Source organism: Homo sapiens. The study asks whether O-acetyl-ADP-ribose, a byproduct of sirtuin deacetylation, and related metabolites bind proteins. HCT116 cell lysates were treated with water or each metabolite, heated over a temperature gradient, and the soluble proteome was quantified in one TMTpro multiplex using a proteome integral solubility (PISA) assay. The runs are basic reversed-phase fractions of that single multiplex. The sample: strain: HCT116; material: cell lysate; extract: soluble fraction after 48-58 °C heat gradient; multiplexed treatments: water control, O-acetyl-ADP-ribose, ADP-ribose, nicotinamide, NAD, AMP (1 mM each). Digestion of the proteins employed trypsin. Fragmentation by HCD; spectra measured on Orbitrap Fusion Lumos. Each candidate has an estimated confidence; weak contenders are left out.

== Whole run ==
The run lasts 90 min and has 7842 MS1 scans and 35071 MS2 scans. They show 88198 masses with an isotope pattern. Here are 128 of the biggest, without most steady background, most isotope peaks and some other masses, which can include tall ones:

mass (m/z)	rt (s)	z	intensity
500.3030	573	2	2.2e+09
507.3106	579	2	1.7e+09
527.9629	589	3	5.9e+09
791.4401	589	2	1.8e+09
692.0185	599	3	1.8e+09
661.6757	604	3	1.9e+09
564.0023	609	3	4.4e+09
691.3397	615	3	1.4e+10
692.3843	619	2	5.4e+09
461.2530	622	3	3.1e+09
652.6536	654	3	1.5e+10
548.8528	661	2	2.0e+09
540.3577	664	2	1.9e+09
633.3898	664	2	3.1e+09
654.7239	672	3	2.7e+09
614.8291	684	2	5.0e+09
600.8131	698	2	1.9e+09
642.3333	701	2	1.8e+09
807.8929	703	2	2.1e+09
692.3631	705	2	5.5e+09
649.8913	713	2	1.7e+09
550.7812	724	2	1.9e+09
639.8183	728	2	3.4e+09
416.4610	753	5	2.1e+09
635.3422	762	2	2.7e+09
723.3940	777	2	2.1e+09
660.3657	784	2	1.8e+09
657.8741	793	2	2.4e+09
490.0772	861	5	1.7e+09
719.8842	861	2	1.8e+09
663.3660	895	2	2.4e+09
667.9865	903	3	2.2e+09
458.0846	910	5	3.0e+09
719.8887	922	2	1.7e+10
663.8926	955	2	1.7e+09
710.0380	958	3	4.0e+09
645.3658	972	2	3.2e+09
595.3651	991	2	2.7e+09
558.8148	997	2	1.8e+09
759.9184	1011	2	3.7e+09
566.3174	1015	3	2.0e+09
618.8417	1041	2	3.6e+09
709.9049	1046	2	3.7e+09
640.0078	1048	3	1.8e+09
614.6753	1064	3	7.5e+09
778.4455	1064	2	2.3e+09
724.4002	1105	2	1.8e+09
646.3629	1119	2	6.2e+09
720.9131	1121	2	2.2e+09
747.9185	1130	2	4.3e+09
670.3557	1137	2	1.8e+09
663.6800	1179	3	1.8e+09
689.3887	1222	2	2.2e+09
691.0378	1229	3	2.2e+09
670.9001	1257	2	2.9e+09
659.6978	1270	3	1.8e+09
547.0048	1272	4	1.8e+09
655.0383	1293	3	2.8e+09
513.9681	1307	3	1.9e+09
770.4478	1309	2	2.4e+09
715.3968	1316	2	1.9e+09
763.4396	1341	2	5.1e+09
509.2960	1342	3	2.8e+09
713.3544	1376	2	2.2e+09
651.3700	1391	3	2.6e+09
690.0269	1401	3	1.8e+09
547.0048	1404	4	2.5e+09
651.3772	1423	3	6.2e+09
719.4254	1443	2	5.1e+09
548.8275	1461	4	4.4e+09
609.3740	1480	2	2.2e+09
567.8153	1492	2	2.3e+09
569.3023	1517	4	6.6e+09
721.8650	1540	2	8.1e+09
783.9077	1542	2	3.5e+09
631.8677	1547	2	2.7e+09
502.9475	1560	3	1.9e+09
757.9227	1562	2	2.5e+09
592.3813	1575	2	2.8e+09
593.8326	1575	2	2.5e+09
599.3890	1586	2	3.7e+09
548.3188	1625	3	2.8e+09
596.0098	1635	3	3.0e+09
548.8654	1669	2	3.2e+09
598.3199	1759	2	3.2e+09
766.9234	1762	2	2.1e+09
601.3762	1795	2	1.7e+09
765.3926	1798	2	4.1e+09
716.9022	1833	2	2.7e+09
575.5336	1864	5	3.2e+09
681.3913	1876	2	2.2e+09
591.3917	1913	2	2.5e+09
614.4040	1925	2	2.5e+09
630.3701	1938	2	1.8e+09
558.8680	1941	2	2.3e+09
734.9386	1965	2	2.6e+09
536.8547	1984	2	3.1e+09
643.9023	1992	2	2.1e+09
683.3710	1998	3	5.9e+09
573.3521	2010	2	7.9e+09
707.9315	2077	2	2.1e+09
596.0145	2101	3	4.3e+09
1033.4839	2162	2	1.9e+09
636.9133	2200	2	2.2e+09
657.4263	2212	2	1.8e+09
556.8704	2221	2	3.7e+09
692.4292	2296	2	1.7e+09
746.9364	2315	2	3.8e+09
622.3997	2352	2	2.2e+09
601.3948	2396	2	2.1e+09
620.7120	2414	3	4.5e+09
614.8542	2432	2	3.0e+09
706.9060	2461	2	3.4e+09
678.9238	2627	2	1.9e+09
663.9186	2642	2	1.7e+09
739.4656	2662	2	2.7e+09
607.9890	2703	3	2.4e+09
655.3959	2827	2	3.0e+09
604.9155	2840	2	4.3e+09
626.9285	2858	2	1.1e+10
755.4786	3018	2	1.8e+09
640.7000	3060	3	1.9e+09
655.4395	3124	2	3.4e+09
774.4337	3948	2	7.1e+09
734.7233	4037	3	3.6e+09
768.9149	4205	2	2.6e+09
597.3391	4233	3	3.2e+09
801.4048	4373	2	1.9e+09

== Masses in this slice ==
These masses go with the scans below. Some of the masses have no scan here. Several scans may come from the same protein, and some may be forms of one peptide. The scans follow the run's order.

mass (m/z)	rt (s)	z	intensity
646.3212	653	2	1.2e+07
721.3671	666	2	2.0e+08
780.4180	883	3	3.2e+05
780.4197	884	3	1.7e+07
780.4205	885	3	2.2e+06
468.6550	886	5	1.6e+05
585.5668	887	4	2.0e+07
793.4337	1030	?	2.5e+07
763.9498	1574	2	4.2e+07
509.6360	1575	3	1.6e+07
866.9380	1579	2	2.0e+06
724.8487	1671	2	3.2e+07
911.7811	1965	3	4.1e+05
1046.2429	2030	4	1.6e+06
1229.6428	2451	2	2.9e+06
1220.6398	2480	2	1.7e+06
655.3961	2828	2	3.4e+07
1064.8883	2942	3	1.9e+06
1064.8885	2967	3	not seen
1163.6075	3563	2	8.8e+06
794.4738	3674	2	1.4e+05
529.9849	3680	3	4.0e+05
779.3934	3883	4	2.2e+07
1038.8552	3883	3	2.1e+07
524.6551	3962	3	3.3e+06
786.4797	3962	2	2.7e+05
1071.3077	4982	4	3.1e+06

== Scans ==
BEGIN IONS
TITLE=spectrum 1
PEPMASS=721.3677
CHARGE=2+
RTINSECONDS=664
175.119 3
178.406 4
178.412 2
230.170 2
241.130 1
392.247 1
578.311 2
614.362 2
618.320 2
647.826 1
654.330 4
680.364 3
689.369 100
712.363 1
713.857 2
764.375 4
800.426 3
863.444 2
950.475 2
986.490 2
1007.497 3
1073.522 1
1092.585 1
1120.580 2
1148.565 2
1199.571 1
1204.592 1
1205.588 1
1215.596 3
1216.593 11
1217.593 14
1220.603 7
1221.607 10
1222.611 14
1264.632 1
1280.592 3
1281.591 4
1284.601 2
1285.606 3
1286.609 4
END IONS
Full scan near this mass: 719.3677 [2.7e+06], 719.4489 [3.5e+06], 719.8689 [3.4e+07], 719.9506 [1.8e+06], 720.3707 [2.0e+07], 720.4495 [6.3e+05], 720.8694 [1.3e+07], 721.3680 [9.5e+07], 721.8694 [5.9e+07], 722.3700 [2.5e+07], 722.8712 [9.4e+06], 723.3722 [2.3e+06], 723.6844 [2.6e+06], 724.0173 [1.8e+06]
Rank 1: (+304.21)-SGEGEVSGLM(+15.99)R
Chance of being right: 0.90
Source protein: Transcription intermediary factor 1-beta (TRIM28, Q13263)
Fragment assignments:
689.369,precursor-CH4SO^2
764.375,b5
1007.497,b8
175.119,y1
800.426,y8-CH4SO
863.444,b6
1120.580,b9
614.362,y6-CH4SO
986.490,y10-CH4SO
578.311,b3
950.475,b7
392.247,b1
712.363,precursor-H2O^2
1092.585,a9

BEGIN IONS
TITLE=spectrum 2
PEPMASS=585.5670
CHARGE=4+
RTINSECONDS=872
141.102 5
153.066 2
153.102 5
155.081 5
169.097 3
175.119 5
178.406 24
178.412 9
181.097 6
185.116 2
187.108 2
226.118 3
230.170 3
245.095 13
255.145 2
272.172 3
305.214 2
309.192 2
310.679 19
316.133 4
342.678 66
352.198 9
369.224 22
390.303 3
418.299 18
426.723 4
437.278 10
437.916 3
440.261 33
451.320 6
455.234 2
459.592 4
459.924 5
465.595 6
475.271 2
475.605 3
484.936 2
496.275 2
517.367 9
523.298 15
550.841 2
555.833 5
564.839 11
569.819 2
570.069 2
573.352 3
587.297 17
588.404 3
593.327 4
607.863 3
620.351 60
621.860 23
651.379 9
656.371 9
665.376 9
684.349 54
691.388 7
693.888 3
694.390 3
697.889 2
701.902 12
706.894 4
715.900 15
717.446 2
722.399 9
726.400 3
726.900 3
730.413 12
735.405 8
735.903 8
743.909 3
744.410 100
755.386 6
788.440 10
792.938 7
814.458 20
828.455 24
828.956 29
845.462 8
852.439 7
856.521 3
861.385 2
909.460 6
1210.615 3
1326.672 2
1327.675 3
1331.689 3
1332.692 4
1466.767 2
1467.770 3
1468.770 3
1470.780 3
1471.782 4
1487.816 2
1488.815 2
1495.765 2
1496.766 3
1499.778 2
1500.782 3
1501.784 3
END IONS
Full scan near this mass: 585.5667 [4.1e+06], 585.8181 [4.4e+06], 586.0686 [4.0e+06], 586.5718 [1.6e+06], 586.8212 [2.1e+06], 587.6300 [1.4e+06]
Rank 1: (+304.21)-IVAERPGTNSTGPAPM(+15.99)APPR
Chance of being right: 0.99
Source protein: Transcription intermediary factor 1-beta (TRIM28, Q13263)
Fragment assignments:
744.410,b12^2
342.678,y6^2
620.351,y6-CH4SO
684.349,y6
440.261,y4
828.956,b14^2+i
828.455,b14^2
621.860,b9^2
369.224,y3
310.679,y6-CH4SO^2
418.299,b1
587.297,y5
715.900,b11^2
523.298,y5-CH4SO
245.095,int. PM(+15.99)
564.839,b8^2
437.278,b5^2
788.440,y8-CH4SO
656.371,b10-H2O^2
665.376,b10^2
517.367,b2
352.198,y3-NH3
735.903,b12-NH3^2
845.462,y9-CH4SO
735.405,b12-H2O^2
852.439,y8
792.938,b13^2
691.388,y7-CH4SO
909.460,y9
755.386,y7
175.119,y1
141.102,int. PA-CO
155.081,int. PG
555.833,b8-H2O^2
1471.782,b12-NH3+i
706.894,b11-H2O^2
426.723,y8^2
316.133,int. APM(+15.99)
226.118,int. GPA
272.172,y2
856.521,b5-NH3
390.303,a1
588.404,b3
169.097,int. PA
1470.780,b12-NH3
185.116,y3^2
717.446,b4
1488.815,b12+i
1487.816,b12
455.234,y9^2
255.145,y2-NH3
305.214,intact tag

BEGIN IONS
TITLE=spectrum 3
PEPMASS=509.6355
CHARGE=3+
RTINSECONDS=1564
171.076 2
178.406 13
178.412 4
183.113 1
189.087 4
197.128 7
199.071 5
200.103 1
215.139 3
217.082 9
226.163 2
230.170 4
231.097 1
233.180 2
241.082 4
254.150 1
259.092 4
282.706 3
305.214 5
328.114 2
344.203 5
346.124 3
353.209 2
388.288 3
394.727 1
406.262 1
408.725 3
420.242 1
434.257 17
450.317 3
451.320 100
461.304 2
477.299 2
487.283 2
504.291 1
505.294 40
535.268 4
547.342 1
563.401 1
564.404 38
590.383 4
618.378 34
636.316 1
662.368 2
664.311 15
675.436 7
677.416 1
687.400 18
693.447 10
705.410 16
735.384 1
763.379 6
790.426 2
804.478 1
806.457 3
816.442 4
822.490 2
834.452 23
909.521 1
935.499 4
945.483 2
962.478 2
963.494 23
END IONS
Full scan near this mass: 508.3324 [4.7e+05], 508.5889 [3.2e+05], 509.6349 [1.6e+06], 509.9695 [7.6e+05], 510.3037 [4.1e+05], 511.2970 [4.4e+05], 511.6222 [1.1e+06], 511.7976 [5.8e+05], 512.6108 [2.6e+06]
Rank 1: (+304.21)-EALSEEIK(+304.21)
Chance of being right: 0.99
Source protein: Guanylate kinase (GUK1, Q16774)
Fragment assignments:
451.320,y1
505.294,b2
564.404,y2
618.378,b3
963.494,b6
834.452,b5
687.400,b4-H2O
434.257,b1
705.410,b4
693.447,y3
217.082,int. SE
675.436,y3-H2O
199.071,int. SE-H2O
305.214,intact tag
189.087,int. SE-CO
816.442,b5-H2O
935.499,a6
259.092,int. EE
590.383,a3
241.082,int. EE-H2O
346.124,int. SEE
806.457,a5
282.706,y2^2
477.299,a2
328.114,int. SEE-H2O
822.490,y4
487.283,b2-H2O
226.163,y1^2
945.483,b6-H2O
804.478,y4-H2O
677.416,a4
231.097,int. EE-CO
909.521,y5
406.262,a1

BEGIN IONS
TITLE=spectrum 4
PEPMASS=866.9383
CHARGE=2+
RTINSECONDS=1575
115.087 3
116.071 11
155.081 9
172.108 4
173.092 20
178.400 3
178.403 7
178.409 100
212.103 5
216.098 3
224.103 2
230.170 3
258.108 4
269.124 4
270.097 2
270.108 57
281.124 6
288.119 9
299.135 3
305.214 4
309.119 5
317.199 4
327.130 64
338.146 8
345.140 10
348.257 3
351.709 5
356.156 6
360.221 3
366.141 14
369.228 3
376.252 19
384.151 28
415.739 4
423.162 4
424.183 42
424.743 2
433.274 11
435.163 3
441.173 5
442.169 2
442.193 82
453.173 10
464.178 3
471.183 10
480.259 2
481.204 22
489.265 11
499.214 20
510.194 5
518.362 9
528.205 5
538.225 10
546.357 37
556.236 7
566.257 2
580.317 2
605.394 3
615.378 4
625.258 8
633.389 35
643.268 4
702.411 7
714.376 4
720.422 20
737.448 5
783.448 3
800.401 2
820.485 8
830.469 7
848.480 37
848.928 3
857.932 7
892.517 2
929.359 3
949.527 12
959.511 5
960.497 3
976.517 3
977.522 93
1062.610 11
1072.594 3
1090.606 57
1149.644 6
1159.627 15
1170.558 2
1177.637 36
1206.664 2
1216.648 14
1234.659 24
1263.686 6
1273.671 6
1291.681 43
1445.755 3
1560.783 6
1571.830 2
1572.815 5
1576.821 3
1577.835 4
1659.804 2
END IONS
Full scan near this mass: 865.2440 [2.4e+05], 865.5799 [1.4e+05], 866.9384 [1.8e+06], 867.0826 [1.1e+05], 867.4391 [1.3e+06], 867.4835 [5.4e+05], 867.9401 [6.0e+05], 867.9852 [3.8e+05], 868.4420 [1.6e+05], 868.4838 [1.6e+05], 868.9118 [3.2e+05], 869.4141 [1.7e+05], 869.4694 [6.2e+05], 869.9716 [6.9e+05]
Rank 1: (+304.21)-AGLSSQELSGGPGDGP
Chance of being right: 0.99
Source protein: Transcription intermediary factor 1-beta (TRIM28, Q13263)
Fragment assignments:
977.522,b7
442.193,y5
327.130,y4-H2O
270.108,y3-H2O
1090.606,b8
1291.681,b11
424.183,y5-H2O
848.480,b6
546.357,b3
1177.637,b9
633.389,b4
1234.659,b10
481.204,y6-H2O
499.214,y6
173.092,y2
720.422,b5
376.252,b1
1159.627,b9-H2O
1216.648,b10-H2O
949.527,a7
433.274,b2
116.071,y1
1062.610,a8
538.225,y7-H2O
345.140,y4
155.081,y2-H2O
288.119,y3
518.362,a3
820.485,a6
625.258,y8-H2O
556.236,y7
830.469,b6-H2O
857.932,precursor-H2O^2
702.411,b5-H2O
1149.644,a9
1263.686,a11
1273.671,b11-H2O
1560.783,b14
212.103,int. GGP
959.511,b7-H2O
269.124,int. GGPG
305.214,intact tag
643.268,y8
615.378,b4-H2O
258.108,int. QE
348.257,a1
216.098,int. SQ
1445.755,b13
299.135,int. SGGP
1072.594,b8-H2O
960.497,b7-NH3
605.394,a4
1206.664,a10

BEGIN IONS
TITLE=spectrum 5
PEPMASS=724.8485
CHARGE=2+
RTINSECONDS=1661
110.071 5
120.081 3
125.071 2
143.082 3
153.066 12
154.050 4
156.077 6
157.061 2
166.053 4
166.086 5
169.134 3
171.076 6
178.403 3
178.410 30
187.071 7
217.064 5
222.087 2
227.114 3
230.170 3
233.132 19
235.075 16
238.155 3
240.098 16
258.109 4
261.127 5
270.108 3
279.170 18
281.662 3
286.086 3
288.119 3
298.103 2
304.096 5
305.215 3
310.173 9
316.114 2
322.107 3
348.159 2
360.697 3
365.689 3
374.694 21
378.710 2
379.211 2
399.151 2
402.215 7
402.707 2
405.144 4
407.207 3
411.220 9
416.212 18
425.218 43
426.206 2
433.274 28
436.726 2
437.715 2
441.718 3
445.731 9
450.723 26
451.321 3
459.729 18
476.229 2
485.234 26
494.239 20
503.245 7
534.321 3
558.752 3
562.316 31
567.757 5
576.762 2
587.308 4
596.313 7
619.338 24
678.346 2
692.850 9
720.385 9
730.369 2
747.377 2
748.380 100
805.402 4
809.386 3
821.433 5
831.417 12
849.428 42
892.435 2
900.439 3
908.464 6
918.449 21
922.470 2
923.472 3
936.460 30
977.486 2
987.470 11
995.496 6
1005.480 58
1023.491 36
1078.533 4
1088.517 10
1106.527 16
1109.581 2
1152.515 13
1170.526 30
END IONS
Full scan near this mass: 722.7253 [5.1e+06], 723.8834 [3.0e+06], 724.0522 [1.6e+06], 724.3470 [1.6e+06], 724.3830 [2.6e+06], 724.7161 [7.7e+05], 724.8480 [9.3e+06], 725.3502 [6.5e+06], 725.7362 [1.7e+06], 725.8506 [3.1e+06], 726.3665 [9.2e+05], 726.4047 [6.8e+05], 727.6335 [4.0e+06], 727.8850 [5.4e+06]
Rank 1: (+304.21)-QEGETSSM(+15.99)IF
Chance of being right: 0.99
Source protein: Oxaloacetate tautomerase FAHD1, mitochondrial (FAHD1, Q6P587)
Fragment assignments:
748.380,b4
1005.480,b7-H2O
849.428,b5
1023.491,b7
562.316,b2
1170.526,b8
936.460,b6
433.274,b1
619.338,b3
918.449,b6-H2O
233.132,int. M(+15.99)I-CO
279.170,y2
1106.527,b8-CH4SO
235.075,int. SM(+15.99)
1152.515,b8-H2O
831.417,b5-H2O
720.385,a4
692.850,precursor-CH4SO^2
187.071,int. EG
995.496,a7
908.464,a6
217.064,int. SM(+15.99)-H2O
821.433,a5
166.086,y1
261.127,int. M(+15.99)I
304.096,int. SSM(+15.99)-H2O
120.081,imm(F)
322.107,int. SSM(+15.99)
305.215,intact tag
288.119,int. GET
270.108,int. GET-H2O
534.321,a2
730.369,b4-H2O
316.114,int. EGE
348.159,int. SM(+15.99)I
426.206,y3
298.103,int. EGE-H2O

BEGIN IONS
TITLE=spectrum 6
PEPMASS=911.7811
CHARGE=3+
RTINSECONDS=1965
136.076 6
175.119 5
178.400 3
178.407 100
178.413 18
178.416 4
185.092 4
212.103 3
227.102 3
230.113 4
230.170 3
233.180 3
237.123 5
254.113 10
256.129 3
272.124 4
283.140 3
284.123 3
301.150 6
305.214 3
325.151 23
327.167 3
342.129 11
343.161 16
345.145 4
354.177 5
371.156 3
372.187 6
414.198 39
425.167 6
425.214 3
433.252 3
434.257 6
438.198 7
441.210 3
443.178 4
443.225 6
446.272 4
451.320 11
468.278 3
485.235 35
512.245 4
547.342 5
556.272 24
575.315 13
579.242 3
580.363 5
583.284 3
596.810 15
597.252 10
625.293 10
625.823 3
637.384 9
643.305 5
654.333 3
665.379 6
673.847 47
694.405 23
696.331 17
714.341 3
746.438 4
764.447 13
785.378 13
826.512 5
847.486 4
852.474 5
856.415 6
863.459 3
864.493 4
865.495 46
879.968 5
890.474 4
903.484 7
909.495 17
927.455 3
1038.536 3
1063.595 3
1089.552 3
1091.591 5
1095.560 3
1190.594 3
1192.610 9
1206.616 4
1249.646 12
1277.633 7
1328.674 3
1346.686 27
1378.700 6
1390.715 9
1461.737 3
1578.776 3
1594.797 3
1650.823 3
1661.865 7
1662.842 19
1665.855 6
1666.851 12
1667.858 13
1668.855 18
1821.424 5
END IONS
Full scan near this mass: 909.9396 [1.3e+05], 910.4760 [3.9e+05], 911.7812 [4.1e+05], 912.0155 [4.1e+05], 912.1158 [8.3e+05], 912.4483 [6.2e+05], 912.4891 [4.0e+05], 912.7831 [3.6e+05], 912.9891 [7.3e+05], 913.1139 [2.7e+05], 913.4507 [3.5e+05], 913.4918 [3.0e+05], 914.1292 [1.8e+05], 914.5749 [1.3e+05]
Rank 1: (+42.01)-AASAAAASAAAASAASGSPGPGEGSAGGEK(+304.21)
Chance of being right: 0.99
Source protein: Transcription intermediary factor 1-beta (TRIM28, Q13263)
Fragment assignments:
673.847,y12^2
414.198,b5
485.235,b6
1346.686,y12
556.272,b7
325.151,b4-H2O
694.405,y4
909.495,y7
696.331,b9-H2O
343.161,b4
596.810,y10^2
785.378,b10
451.320,y1
254.113,b3-H2O
625.293,b8-H2O
637.384,y3
1192.610,y10
438.198,int. PGPGE
301.150,int. ASAA
856.415,b11
852.474,y6
643.305,b8
580.363,y2
230.113,int. ASA
272.124,b3
185.092,b2
1038.536,y8
212.103,int. GPG
1095.560,y9
927.455,b12
284.123,int. PGE
1328.674,y12-H2O
305.214,intact tag
714.341,b9

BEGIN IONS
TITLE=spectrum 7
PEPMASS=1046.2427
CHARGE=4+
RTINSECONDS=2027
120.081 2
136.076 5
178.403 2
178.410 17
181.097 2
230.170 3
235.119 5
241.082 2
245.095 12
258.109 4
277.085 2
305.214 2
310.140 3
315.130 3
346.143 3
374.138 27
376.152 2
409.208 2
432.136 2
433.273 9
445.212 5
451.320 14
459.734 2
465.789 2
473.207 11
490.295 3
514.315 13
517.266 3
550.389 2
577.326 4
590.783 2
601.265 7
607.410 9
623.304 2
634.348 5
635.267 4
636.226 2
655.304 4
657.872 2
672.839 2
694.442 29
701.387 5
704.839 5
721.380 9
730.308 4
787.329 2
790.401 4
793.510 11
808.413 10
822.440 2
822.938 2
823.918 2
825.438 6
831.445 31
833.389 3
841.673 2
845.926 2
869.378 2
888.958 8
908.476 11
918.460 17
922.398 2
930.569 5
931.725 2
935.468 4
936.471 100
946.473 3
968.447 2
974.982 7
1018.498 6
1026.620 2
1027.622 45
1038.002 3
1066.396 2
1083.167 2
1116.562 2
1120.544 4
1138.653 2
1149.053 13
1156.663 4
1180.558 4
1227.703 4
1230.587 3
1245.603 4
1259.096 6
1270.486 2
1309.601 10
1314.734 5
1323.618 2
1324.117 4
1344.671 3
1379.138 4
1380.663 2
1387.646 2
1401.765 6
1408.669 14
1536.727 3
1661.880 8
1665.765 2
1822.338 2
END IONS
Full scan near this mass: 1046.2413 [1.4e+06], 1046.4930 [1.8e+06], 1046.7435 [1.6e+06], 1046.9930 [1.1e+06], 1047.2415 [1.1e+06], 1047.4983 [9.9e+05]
Rank 1: (+304.21)-QGSGSSQPM(+15.99)EVQEGYGFGSGDDPYSSAEPHVSGVK(+304.21)
Chance of being right: 0.99
Source protein: Transcription intermediary factor 1-beta (TRIM28, Q13263)
Fragment assignments:
936.471,b7
1027.622,y7
831.445,y13^2
694.442,y4
374.138,int. PM(+15.99)E
918.460,b7-H2O
451.320,y1
1408.669,b11
1149.053,y20^2
514.315,y7^2
245.095,int. PM(+15.99)
473.207,int. PM(+15.99)EV
793.510,y5
908.476,a7
808.413,b6
1309.601,b10
721.380,b5
607.410,y3
433.273,b1
888.958,y14^2
1661.880,y13
601.265,int. PM(+15.99)EVQ
974.982,y16^2
1259.096,y22^2
1018.498,y17^2
1401.765,y11
136.076,imm(Y)
701.387,y11^2
1314.734,y10
634.348,b4
930.569,y6
235.119,int. PH
1156.663,y8
1180.558,b9
258.109,int. QE
577.326,b3
730.308,int. PM(+15.99)EVQE
1120.544,y19^2
1379.138,y24-NH3^2
635.267,int. PYSSAE
1245.603,b10-CH4SO
1324.117,y23^2+i
790.401,b6-H2O
1227.703,y9
1344.671,b11-CH4SO
315.130,int. QEG
1230.587,y21^2
1038.002,y18-H2O^2
490.295,b2
946.473,y15^2
1536.727,b12
1387.646,y24^2
550.389,y2
465.789,y6^2
657.872,y10^2
1138.653,y8-H2O
822.938,y13-NH3^2
120.081,imm(F)
1323.618,y23^2
822.440,y13-H2O^2
1665.765,b13
277.085,int. M(+15.99)E
376.152,int. M(+15.99)EV
305.214,intact tag
1116.562,b9-CH4SO

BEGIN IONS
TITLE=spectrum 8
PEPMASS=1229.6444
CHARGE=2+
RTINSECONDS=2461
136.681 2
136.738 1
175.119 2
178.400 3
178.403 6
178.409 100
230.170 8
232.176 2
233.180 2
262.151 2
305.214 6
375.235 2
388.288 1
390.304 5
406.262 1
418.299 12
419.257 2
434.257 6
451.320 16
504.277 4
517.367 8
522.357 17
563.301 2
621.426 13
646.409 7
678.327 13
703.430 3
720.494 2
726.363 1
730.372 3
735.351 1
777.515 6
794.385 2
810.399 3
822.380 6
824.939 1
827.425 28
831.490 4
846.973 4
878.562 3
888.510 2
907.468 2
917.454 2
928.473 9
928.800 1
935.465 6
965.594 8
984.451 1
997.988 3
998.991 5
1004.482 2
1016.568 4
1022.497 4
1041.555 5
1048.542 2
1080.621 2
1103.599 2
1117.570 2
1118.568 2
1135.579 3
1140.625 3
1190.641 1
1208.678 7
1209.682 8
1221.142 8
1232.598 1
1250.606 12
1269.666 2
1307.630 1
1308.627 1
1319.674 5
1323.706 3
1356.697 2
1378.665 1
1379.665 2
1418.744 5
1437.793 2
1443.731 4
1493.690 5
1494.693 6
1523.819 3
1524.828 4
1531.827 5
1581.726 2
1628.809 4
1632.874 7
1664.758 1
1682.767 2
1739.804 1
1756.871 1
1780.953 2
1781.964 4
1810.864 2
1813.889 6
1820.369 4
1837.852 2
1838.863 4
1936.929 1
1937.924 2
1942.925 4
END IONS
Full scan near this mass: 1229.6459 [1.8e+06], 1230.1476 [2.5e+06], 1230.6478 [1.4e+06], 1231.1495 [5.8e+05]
Rank 1: (+304.21)-EEDGSLSLDGADSTGVVAK(+304.21)
Chance of being right: 0.99
Source protein: Transcription intermediary factor 1-beta (TRIM28, Q13263)
Fragment assignments:
522.357,y2
451.320,y1
621.426,y3
678.327,b3
1250.606,b9
1209.682,y10+i
965.594,y7
1208.678,y10
1494.693,b12+i
305.214,intact tag
822.380,b5
777.515,y5
935.465,b6
434.257,b1
1493.690,b12
1838.863,b16+i
1022.497,b7
1524.828,y13+i
1781.964,y16+i
1323.706,y11
878.562,y6
1135.579,b8
1523.819,y13
563.301,b2
1937.924,b17+i
794.385,a5
1780.953,y16
1080.621,y8
720.494,y4
1837.852,b16
1004.482,b7-H2O
1118.568,b8-H2O+i
1117.570,b8-H2O
1379.665,b11+i
917.454,b6-H2O
907.468,a6
1936.929,b17
1308.627,b10+i
735.351,b4
1307.630,b10
406.262,a1
1232.598,b9-H2O
1378.665,b11

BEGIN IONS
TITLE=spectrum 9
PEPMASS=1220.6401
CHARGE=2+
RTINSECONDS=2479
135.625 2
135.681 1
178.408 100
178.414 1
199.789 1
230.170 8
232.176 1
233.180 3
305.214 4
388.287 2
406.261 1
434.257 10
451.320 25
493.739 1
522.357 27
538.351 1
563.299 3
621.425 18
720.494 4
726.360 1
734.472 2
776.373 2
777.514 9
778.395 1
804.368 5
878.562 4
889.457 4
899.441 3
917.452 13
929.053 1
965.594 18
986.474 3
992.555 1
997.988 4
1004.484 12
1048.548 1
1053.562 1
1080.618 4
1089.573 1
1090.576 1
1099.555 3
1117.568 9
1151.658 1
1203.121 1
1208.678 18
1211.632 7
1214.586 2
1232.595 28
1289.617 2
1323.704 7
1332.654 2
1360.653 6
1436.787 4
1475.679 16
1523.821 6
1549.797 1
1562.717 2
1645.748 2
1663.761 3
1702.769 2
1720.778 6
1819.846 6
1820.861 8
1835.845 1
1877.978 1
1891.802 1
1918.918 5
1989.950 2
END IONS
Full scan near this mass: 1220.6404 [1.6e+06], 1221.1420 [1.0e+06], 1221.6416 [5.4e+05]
Compared with scan 8, the neutral mass is about 18.01 Da lighter. The peaks in common include scan 8's y4, y5, y6, y7, y8, y10, y11 and y13. Shifted by that mass: scan 8's b5 to 804.368, b6 to 917.452, b7 to 1004.484, b8 to 1117.568, b9 to 1232.595.
Rank 1: (+304.21)-EED(-18.01)GSLSLDGADSTGVVAK(+304.21)
Chance of being right: 0.55
Other candidates: (+304.21)-EEDGS(-18.01)LSLDGADSTGVVAK(+304.21) - 0.30
The doubt is over which residue is modified.
Source protein: Transcription intermediary factor 1-beta (TRIM28, Q13263)
Fragment assignments (top candidate):
1232.595,b9
522.357,y2
451.320,y1
621.425,y3
965.594,y7
1208.678,y10
1475.679,b12
917.452,b6
1004.484,b7
434.257,b1
1117.568,b8
777.514,y5
1820.861,b16+i
1211.632,precursor-H2O^2
1323.704,y11
1523.821,y13
1819.846,b16
1720.778,b15
1360.653,b11
804.368,b5
1918.918,b17
305.214,intact tag
1080.618,y8
1436.787,y12
889.457,a6
878.562,y6
720.494,y4
986.474,b7-H2O
1099.555,b8-H2O
899.441,b6-H2O
1663.761,b14
563.299,b2
1645.748,b14-H2O
1289.617,b10
1989.950,b18
1562.717,b13
776.373,a5
1214.586,b9-H2O
1332.654,a11
1702.769,b15-H2O
1090.576,a8+i
406.261,a1
1089.573,a8
1151.658,y9
1877.978,y17

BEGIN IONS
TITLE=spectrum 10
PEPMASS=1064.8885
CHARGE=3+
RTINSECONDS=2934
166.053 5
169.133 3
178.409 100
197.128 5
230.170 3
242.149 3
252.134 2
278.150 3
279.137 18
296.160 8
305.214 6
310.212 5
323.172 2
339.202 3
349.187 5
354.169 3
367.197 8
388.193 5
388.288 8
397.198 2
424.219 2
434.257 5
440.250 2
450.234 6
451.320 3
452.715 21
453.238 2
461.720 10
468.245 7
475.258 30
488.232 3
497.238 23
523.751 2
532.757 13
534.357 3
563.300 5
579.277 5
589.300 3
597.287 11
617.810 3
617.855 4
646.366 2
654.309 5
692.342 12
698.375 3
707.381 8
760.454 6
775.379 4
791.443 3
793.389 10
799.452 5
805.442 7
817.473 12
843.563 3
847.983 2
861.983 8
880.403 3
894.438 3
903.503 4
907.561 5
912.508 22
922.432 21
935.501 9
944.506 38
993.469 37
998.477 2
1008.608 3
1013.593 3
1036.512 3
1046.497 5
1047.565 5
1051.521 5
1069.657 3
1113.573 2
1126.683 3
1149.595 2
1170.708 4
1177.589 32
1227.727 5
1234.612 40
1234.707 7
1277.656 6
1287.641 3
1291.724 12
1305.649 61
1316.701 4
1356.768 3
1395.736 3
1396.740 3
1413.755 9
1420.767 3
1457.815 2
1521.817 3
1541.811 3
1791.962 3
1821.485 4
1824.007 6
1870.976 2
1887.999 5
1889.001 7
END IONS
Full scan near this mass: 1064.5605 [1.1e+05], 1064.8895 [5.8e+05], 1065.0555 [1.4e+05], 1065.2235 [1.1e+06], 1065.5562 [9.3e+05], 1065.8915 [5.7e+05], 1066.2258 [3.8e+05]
Rank 1: (+304.21)-EEETEAAIGAPPTATEGPETK(+304.21)PVLM(+15.99)
Chance of being right: 0.99
Source protein: Transcription intermediary factor 1-beta (TRIM28, Q13263)
Fragment assignments:
1305.649,b10
1234.612,b9
944.506,y15^2
993.469,b6
1177.589,b8
475.258,y4
912.508,y15-CH4SO^2
922.432,b5
279.137,y2
1291.724,y9
692.342,b3
597.287,int. PPTATE
793.389,b4
935.501,y15-H2O^2
367.197,int. APPT
296.160,int. PPT
468.245,int. PPTAT
1889.001,y15+i
1234.707,y8
305.214,intact tag
1277.656,a10
1824.007,y15-CH4SO
760.454,int. PETK(+304.21)
197.128,int. PV
310.212,int. PVL
434.257,b1
1227.727,y9-CH4SO
563.300,b2
907.561,y5
1046.497,b7-H2O
166.053,y1
1887.999,y15
617.855,y8^2
1170.708,y8-CH4SO
775.379,b4-H2O
1008.608,y6
1420.767,y10
1287.641,b10-H2O
169.133,int. PV-CO
278.150,int. PPT-H2O
1521.817,y11
894.438,a5
1356.768,y10-CH4SO
534.357,int. TK(+304.21)
843.563,y5-CH4SO
339.202,int. IGAP
242.149,int. AIG
646.366,y9^2
1457.815,y11-CH4SO
1149.595,a8
323.172,int. GAPP
1870.976,y15-NH3

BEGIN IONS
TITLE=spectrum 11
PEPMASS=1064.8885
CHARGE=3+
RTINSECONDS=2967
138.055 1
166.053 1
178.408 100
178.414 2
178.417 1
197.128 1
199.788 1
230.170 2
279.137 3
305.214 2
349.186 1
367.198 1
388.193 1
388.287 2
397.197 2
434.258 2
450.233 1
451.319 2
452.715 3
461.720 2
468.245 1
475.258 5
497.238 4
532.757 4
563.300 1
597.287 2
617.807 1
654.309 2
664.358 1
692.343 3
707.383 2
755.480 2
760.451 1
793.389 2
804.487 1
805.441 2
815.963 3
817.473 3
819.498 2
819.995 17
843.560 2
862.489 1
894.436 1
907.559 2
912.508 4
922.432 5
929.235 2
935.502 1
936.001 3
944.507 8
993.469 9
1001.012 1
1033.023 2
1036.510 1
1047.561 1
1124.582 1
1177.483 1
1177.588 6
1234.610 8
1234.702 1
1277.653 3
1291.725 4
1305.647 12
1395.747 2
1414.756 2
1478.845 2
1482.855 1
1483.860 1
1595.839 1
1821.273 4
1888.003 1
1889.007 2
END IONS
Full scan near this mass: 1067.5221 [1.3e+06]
The same precursor as scan 10. Shared peaks include scan 10's y1, y2, y4, y5, y8, y9, y15 and y15^2.
Rank 1: (+304.21)-EEETEAAIGAPPTATEGPETK(+304.21)PVLM(+15.99)
Chance of being right: 0.99
Source protein: Transcription intermediary factor 1-beta (TRIM28, Q13263)
Fragment assignments:
1305.647,b10
993.469,b6
1234.610,b9
944.507,y15^2
1177.588,b8
475.258,y4
922.432,b5
912.508,y15-CH4SO^2
1291.725,y9
279.137,y2
692.343,b3
936.001,y15-NH3^2
1277.653,a10
793.389,b4
305.214,intact tag
907.559,y5
434.258,b1
843.560,y5-CH4SO
597.287,int. PPTATE
1889.007,y15+i
367.198,int. APPT
468.245,int. PPTAT
935.502,y15-H2O^2
166.053,y1
760.451,int. PETK(+304.21)
1234.702,y8
563.300,b2
894.436,a5
1888.003,y15

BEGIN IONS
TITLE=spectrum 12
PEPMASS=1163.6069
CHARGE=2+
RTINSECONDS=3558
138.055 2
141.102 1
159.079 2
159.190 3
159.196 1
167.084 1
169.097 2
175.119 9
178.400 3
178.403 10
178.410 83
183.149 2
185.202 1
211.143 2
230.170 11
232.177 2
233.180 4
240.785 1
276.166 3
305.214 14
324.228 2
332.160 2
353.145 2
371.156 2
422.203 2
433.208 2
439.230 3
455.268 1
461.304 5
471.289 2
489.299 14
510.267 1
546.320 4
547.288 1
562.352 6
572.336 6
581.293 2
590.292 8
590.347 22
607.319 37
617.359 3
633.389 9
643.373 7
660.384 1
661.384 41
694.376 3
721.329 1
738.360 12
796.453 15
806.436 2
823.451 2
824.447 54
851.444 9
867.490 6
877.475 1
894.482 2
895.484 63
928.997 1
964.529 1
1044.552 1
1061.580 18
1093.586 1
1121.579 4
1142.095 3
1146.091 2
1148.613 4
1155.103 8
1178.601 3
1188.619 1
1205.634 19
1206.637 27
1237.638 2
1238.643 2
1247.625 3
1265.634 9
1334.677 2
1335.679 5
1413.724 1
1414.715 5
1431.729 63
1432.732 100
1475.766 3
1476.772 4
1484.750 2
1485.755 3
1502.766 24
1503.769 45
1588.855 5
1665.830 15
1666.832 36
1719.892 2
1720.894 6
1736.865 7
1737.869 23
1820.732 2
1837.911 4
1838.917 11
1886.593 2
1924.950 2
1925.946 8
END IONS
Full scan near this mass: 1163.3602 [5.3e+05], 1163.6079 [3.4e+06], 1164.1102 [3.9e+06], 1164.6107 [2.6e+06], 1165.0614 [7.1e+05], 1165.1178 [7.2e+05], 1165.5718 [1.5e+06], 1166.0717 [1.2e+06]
Rank 1: (+304.21)-PSTAYAPEGSPILMPAYTR
Chance of being right: 0.99
Source protein: Oxaloacetate tautomerase FAHD1, mitochondrial (FAHD1, Q6P587)
Fragment assignments:
1432.732,y13+i
1431.729,y13
895.484,b6
824.447,b5
661.384,b4
607.319,y5
1206.637,y11+i
1502.766,y14
590.347,b3
1205.634,y11
1061.580,y9
796.453,a5
1665.830,y15
305.214,intact tag
489.299,b2
738.360,y6
1265.634,b10
633.389,a4
851.444,y7
175.119,y1
590.292,y5-NH3
1155.103,precursor-NH3^2
1736.865,y16
643.373,b4-H2O
572.336,b3-H2O
562.352,a3
867.490,a6
1414.715,y13-NH3
461.304,a2
1588.855,b13
1148.613,y10
1476.772,b12+i
1121.579,b8
1837.911,y17
1475.766,b12
1485.755,y14-H2O+i
439.230,y3
276.166,y2
1178.601,b9
1247.625,b10-H2O
332.160,int. YAP
371.156,int. PEGS
1719.892,b14
1334.677,y12
1238.643,a10+i
581.293,int. PEGSPI
471.289,b2-H2O
169.097,int. AP
1924.950,y18
422.203,y3-NH3
1237.638,a10
211.143,int. PI
1484.750,y14-H2O
433.208,int. PAYT
806.436,b5-H2O
183.149,int. PI-CO
324.228,int. PIL
877.475,b6-H2O
1413.724,y13-H2O
1044.552,y9-NH3
721.329,y6-NH3
510.267,y4
141.102,int. AP-CO
964.529,y8
455.268,int. PILM
1093.586,a8

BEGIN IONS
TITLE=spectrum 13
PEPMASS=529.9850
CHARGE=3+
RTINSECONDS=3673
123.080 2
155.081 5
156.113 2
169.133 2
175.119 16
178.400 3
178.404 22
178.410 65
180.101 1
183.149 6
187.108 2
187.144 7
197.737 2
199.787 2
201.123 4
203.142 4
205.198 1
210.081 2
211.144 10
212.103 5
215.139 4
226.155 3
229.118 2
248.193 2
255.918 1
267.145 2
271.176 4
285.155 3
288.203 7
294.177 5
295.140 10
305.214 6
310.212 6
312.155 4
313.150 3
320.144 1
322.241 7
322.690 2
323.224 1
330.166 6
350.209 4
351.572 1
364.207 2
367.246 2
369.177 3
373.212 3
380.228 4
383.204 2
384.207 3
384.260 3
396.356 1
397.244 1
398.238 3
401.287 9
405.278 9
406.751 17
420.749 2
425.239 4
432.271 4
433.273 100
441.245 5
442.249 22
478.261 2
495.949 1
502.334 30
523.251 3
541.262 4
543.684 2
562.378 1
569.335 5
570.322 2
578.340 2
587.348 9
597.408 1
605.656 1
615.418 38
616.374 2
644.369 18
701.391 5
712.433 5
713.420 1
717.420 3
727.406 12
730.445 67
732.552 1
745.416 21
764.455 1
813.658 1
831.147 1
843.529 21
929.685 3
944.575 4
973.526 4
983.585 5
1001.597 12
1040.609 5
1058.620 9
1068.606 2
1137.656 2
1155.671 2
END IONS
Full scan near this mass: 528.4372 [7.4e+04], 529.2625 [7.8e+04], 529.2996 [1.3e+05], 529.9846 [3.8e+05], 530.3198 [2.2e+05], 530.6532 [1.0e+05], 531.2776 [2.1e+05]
Rank 1: (+304.21)-QPGGTLDLTLIR
Chance of being right: 0.99
Source protein: Transcription intermediary factor 1-beta (TRIM28, Q13263)
Fragment assignments:
433.273,b1
730.445,y6
615.418,y5
502.334,y4
745.416,b5
843.529,y7
644.369,b4
175.119,y1
1001.597,y9
727.406,b5-H2O
587.348,b3
405.278,a1
1058.620,y10
401.287,y3
187.144,int. TL-CO
288.203,y2
305.214,intact tag
330.166,int. TLD
155.081,int. PG
212.103,int. PGG
1040.609,y10-H2O
983.585,y9-H2O
712.433,y6-H2O
569.335,b3-H2O
973.526,b7
944.575,y8
201.123,int. LD-CO
271.176,y2-NH3
312.155,int. TLD-H2O
215.139,int. TL
541.262,int. PGGTLD
313.150,int. PGGT
384.260,y3-NH3
717.420,a5
229.118,int. LD
616.374,a4
578.340,y11^2
570.322,b3-NH3
1137.656,y11-H2O
1068.606,b8-H2O
1155.671,y11
713.420,y6-NH3
597.408,y5-H2O

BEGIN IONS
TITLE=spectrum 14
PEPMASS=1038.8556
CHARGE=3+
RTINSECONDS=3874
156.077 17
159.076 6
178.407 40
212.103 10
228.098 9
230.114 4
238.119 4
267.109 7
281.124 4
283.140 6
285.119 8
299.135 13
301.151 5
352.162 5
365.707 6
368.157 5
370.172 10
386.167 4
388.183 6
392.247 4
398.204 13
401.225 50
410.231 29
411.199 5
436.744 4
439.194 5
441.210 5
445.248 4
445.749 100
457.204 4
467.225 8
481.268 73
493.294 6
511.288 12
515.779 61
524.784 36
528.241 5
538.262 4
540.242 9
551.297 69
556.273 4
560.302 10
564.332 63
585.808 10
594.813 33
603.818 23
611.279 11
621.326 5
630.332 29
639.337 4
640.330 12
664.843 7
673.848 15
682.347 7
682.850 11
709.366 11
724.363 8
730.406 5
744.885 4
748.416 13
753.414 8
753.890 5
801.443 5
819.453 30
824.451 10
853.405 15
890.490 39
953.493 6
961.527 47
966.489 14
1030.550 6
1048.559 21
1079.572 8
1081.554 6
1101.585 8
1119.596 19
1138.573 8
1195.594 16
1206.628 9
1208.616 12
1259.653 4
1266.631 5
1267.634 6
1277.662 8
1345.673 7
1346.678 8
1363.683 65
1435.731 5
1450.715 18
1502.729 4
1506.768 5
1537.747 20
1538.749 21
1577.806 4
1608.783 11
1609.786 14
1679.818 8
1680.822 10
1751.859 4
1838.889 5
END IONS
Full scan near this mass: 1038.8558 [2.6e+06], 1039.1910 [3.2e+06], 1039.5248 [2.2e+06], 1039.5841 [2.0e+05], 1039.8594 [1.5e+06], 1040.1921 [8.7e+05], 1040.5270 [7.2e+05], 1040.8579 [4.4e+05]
Rank 1: (+304.21)-STAPSAAASASASAAASSPAGGGAEALELLEH
Chance of being right: 0.99
Source protein: Transcription intermediary factor 1-beta (TRIM28, Q13263)
Fragment assignments:
1363.683,y14
564.332,b3
961.527,b8
890.490,b7
819.453,b6
1538.749,y16+i
1048.559,b9
1537.747,y16
1119.596,b10
1450.715,y15
156.077,y1
1195.594,y12
1609.786,y17+i
748.416,b5
398.204,y3
640.330,y5
511.288,y4
1608.783,y17
682.850,y14^2+i
212.103,int. SAA-H2O
824.451,y7
1680.822,y18+i
1206.628,b11
753.414,y6
1679.818,y18
1101.585,b10-H2O
285.119,y2
1277.662,b12
1346.678,b13-H2O
1138.573,y11
1345.673,y14-H2O
682.347,y14^2
267.109,y2-H2O
283.140,int. PAGG
1030.550,b9-H2O
953.493,y8
493.294,b2
1267.634,y13+i
1081.554,y10
1266.631,y13
1506.768,b15
301.151,int. SAAA
1435.731,b14
730.406,b5-H2O
411.199,int. PAGGGA
801.443,b6-H2O
1751.859,b18
1577.806,b16
1259.653,b12-H2O
392.247,b1
230.114,int. SAA

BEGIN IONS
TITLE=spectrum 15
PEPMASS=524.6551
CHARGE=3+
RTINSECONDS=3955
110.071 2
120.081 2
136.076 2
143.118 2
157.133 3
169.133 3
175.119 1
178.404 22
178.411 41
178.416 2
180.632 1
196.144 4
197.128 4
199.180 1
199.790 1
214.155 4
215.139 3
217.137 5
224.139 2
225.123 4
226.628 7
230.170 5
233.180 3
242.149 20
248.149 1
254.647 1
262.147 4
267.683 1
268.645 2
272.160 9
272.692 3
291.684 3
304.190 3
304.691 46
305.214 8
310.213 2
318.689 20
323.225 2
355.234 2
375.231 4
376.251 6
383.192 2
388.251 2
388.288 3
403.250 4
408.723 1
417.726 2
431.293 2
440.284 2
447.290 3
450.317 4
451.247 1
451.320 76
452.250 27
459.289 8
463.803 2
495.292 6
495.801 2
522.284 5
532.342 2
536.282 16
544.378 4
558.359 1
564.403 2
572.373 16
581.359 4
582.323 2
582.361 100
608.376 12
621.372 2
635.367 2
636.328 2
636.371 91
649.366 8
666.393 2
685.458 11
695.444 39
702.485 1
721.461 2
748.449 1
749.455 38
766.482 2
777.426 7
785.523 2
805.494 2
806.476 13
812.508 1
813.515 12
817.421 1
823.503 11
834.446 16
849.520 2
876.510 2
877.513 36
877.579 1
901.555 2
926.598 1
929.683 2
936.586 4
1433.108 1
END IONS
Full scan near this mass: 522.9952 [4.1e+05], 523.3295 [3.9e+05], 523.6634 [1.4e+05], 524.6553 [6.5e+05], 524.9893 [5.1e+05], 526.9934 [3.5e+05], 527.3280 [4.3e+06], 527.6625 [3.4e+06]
Rank 1: (+304.21)-M(+15.99)AILQIMK(+304.21)
Chance of being right: 0.99
Source protein: Transcription intermediary factor 1-beta (TRIM28, Q13263)
Fragment assignments:
582.361,y2
636.371,b3
451.320,y1
695.444,y3
749.455,b4
877.513,b5
452.250,b1
242.149,int. LQ
572.373,b3-CH4SO
806.476,y4-NH3
813.515,b5-CH4SO
608.376,a3
823.503,y4
685.458,b4-CH4SO
305.214,intact tag
459.289,b2-CH4SO
495.292,a2
936.586,y5
214.155,int. LQ-CO
291.684,y2^2
849.520,a5
355.234,int. ILQ
721.461,a4
805.494,y4-H2O
926.598,b6-CH4SO

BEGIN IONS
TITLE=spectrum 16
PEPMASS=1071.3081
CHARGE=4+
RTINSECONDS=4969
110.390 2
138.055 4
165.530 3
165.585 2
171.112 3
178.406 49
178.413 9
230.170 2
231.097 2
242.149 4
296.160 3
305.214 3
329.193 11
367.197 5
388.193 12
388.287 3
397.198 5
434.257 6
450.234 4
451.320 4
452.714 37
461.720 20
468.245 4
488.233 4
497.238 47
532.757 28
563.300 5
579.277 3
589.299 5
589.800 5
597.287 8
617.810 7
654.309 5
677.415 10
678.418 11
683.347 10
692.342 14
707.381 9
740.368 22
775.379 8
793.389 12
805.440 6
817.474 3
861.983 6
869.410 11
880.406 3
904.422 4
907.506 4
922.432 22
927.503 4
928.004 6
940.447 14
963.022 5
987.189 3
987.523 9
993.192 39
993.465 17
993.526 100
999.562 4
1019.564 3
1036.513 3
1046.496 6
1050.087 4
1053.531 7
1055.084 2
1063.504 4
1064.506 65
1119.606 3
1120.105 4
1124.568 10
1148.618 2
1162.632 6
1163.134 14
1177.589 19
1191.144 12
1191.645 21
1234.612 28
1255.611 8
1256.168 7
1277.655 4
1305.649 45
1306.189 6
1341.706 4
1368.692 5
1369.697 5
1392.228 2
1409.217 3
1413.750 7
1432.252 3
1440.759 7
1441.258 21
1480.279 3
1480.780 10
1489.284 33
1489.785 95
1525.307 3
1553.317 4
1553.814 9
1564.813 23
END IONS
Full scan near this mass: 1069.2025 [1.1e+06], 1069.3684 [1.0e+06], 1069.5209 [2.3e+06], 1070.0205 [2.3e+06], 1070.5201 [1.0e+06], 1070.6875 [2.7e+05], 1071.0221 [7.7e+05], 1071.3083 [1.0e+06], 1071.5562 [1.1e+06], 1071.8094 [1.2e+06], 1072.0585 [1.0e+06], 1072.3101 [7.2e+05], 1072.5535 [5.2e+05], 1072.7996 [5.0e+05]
Against scan 10, this peptide measures about 1089.56 Da heavier. Recurring here: that scan's b2, b3, b4, b5, b6, b8, b9 and b10. Shifted by that mass, divided by the ion's charge: scan 10's y1 to 1255.611 (y13 here), y2 to 1368.692 (y14 here), y4 to 1564.813 (y16 here), y8^2 to 1162.632 (y20^2 here), y9^2 to 1191.144 (y21^2 here).
Rank 1: (+304.21)-EEETEAAIGAPPTATEGPETK(+304.21)PVLMALAEGPGAEGPR
Chance of being right: 0.99
Source protein: Transcription intermediary factor 1-beta (TRIM28, Q13263)
Fragment assignments:
993.526,y27^3+i
1489.785,y27^2+i
1064.506,b7
1305.649,b10
993.192,y27^3
1489.284,y27^2
1234.612,b9
1564.813,y16
740.368,y8
922.432,b5
1191.645,y21^2+i
1441.258,y26^2+i
461.720,y10-H2O^2
1177.589,b8
993.465,b6
692.342,b3
940.447,y10
1163.134,y20^2+i
793.389,b4
1191.144,y21^2
329.193,y3
869.410,y9
683.347,y7
1124.568,y12
1480.780,y27-NH3^2
1553.814,y29^2+i
775.379,b4-H2O
1255.611,y13
597.287,int. PPTATE
1053.531,y11
1440.759,y26^2
1046.496,b7-H2O
1162.632,y20^2
1306.189,y23^2
434.257,b1
1369.697,y14+i
367.197,int. APPT
1368.692,y14
563.300,b2
242.149,int. AIG
1277.655,a10
468.245,int. PPTAT
1553.317,y29^2
904.422,b5-H2O
1341.706,y24^2
1480.279,y27-H2O^2
296.160,int. PPT
171.112,int. IG
1432.252,y26-NH3^2
1036.513,y11-NH3
305.214,intact tag
231.097,int. ET
1392.228,y25^2

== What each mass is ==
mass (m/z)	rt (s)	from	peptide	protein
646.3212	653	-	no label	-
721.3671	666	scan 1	(+304.21)-SGEGEVSGLM(+15.99)R	TRIM28
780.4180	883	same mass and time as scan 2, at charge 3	(+304.21)-IVAERPGTNSTGPAPM(+15.99)APPR	TRIM28
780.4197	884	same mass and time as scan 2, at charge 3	(+304.21)-IVAERPGTNSTGPAPM(+15.99)APPR	TRIM28
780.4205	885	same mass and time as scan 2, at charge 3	(+304.21)-IVAERPGTNSTGPAPM(+15.99)APPR	TRIM28
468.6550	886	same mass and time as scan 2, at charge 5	(+304.21)-IVAERPGTNSTGPAPM(+15.99)APPR	TRIM28
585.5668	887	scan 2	(+304.21)-IVAERPGTNSTGPAPM(+15.99)APPR	TRIM28
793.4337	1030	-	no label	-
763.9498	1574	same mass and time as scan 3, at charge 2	(+304.21)-EALSEEIK(+304.21)	GUK1
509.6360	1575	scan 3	(+304.21)-EALSEEIK(+304.21)	GUK1
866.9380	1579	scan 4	(+304.21)-AGLSSQELSGGPGDGP	TRIM28
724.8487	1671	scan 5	(+304.21)-QEGETSSM(+15.99)IF	FAHD1
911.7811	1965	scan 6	(+42.01)-AASAAAASAAAASAASGSPGPGEGSAGGEK(+304.21)	TRIM28
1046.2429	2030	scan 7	(+304.21)-QGSGSSQPM(+15.99)EVQEGYGFGSGDDPYSSAEPHVSGVK(+304.21)	TRIM28
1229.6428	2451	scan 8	(+304.21)-EEDGSLSLDGADSTGVVAK(+304.21)	TRIM28
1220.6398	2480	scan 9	(+304.21)-EED(-18.01)GSLSLDGADSTGVVAK(+304.21) (site uncertain)	TRIM28
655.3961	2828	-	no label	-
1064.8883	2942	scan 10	(+304.21)-EEETEAAIGAPPTATEGPETK(+304.21)PVLM(+15.99)	TRIM28
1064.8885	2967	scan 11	(+304.21)-EEETEAAIGAPPTATEGPETK(+304.21)PVLM(+15.99)	TRIM28
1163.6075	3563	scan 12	(+304.21)-PSTAYAPEGSPILMPAYTR	FAHD1
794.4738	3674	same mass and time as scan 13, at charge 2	(+304.21)-QPGGTLDLTLIR	TRIM28
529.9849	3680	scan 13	(+304.21)-QPGGTLDLTLIR	TRIM28
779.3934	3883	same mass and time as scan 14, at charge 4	(+304.21)-STAPSAAASASASAAASSPAGGGAEALELLEH	TRIM28
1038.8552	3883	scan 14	(+304.21)-STAPSAAASASASAAASSPAGGGAEALELLEH	TRIM28
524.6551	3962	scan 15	(+304.21)-M(+15.99)AILQIMK(+304.21)	TRIM28
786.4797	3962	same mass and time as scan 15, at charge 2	(+304.21)-M(+15.99)AILQIMK(+304.21)	TRIM28
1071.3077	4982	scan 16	(+304.21)-EEETEAAIGAPPTATEGPETK(+304.21)PVLMALAEGPGAEGPR	TRIM28

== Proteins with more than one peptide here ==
- Scans 1, 2, 4, 6, 7, 8, 9, 10, 11, 13, 14, 15 and 16: 11 peptides of Transcription intermediary factor 1-beta (TRIM28, Q13263). These scans cover residues 2-31, 33-64, 297-304, 408-427, 435-469, 473-483, 555-591, 677-695, 733-744 and 820-835 of its 835 residues.
- Scans 5 and 12: 2 peptides of Oxaloacetate tautomerase FAHD1, mitochondrial (FAHD1, Q6P587). These scans cover residues 45-63 and 155-164 of its 221 residues.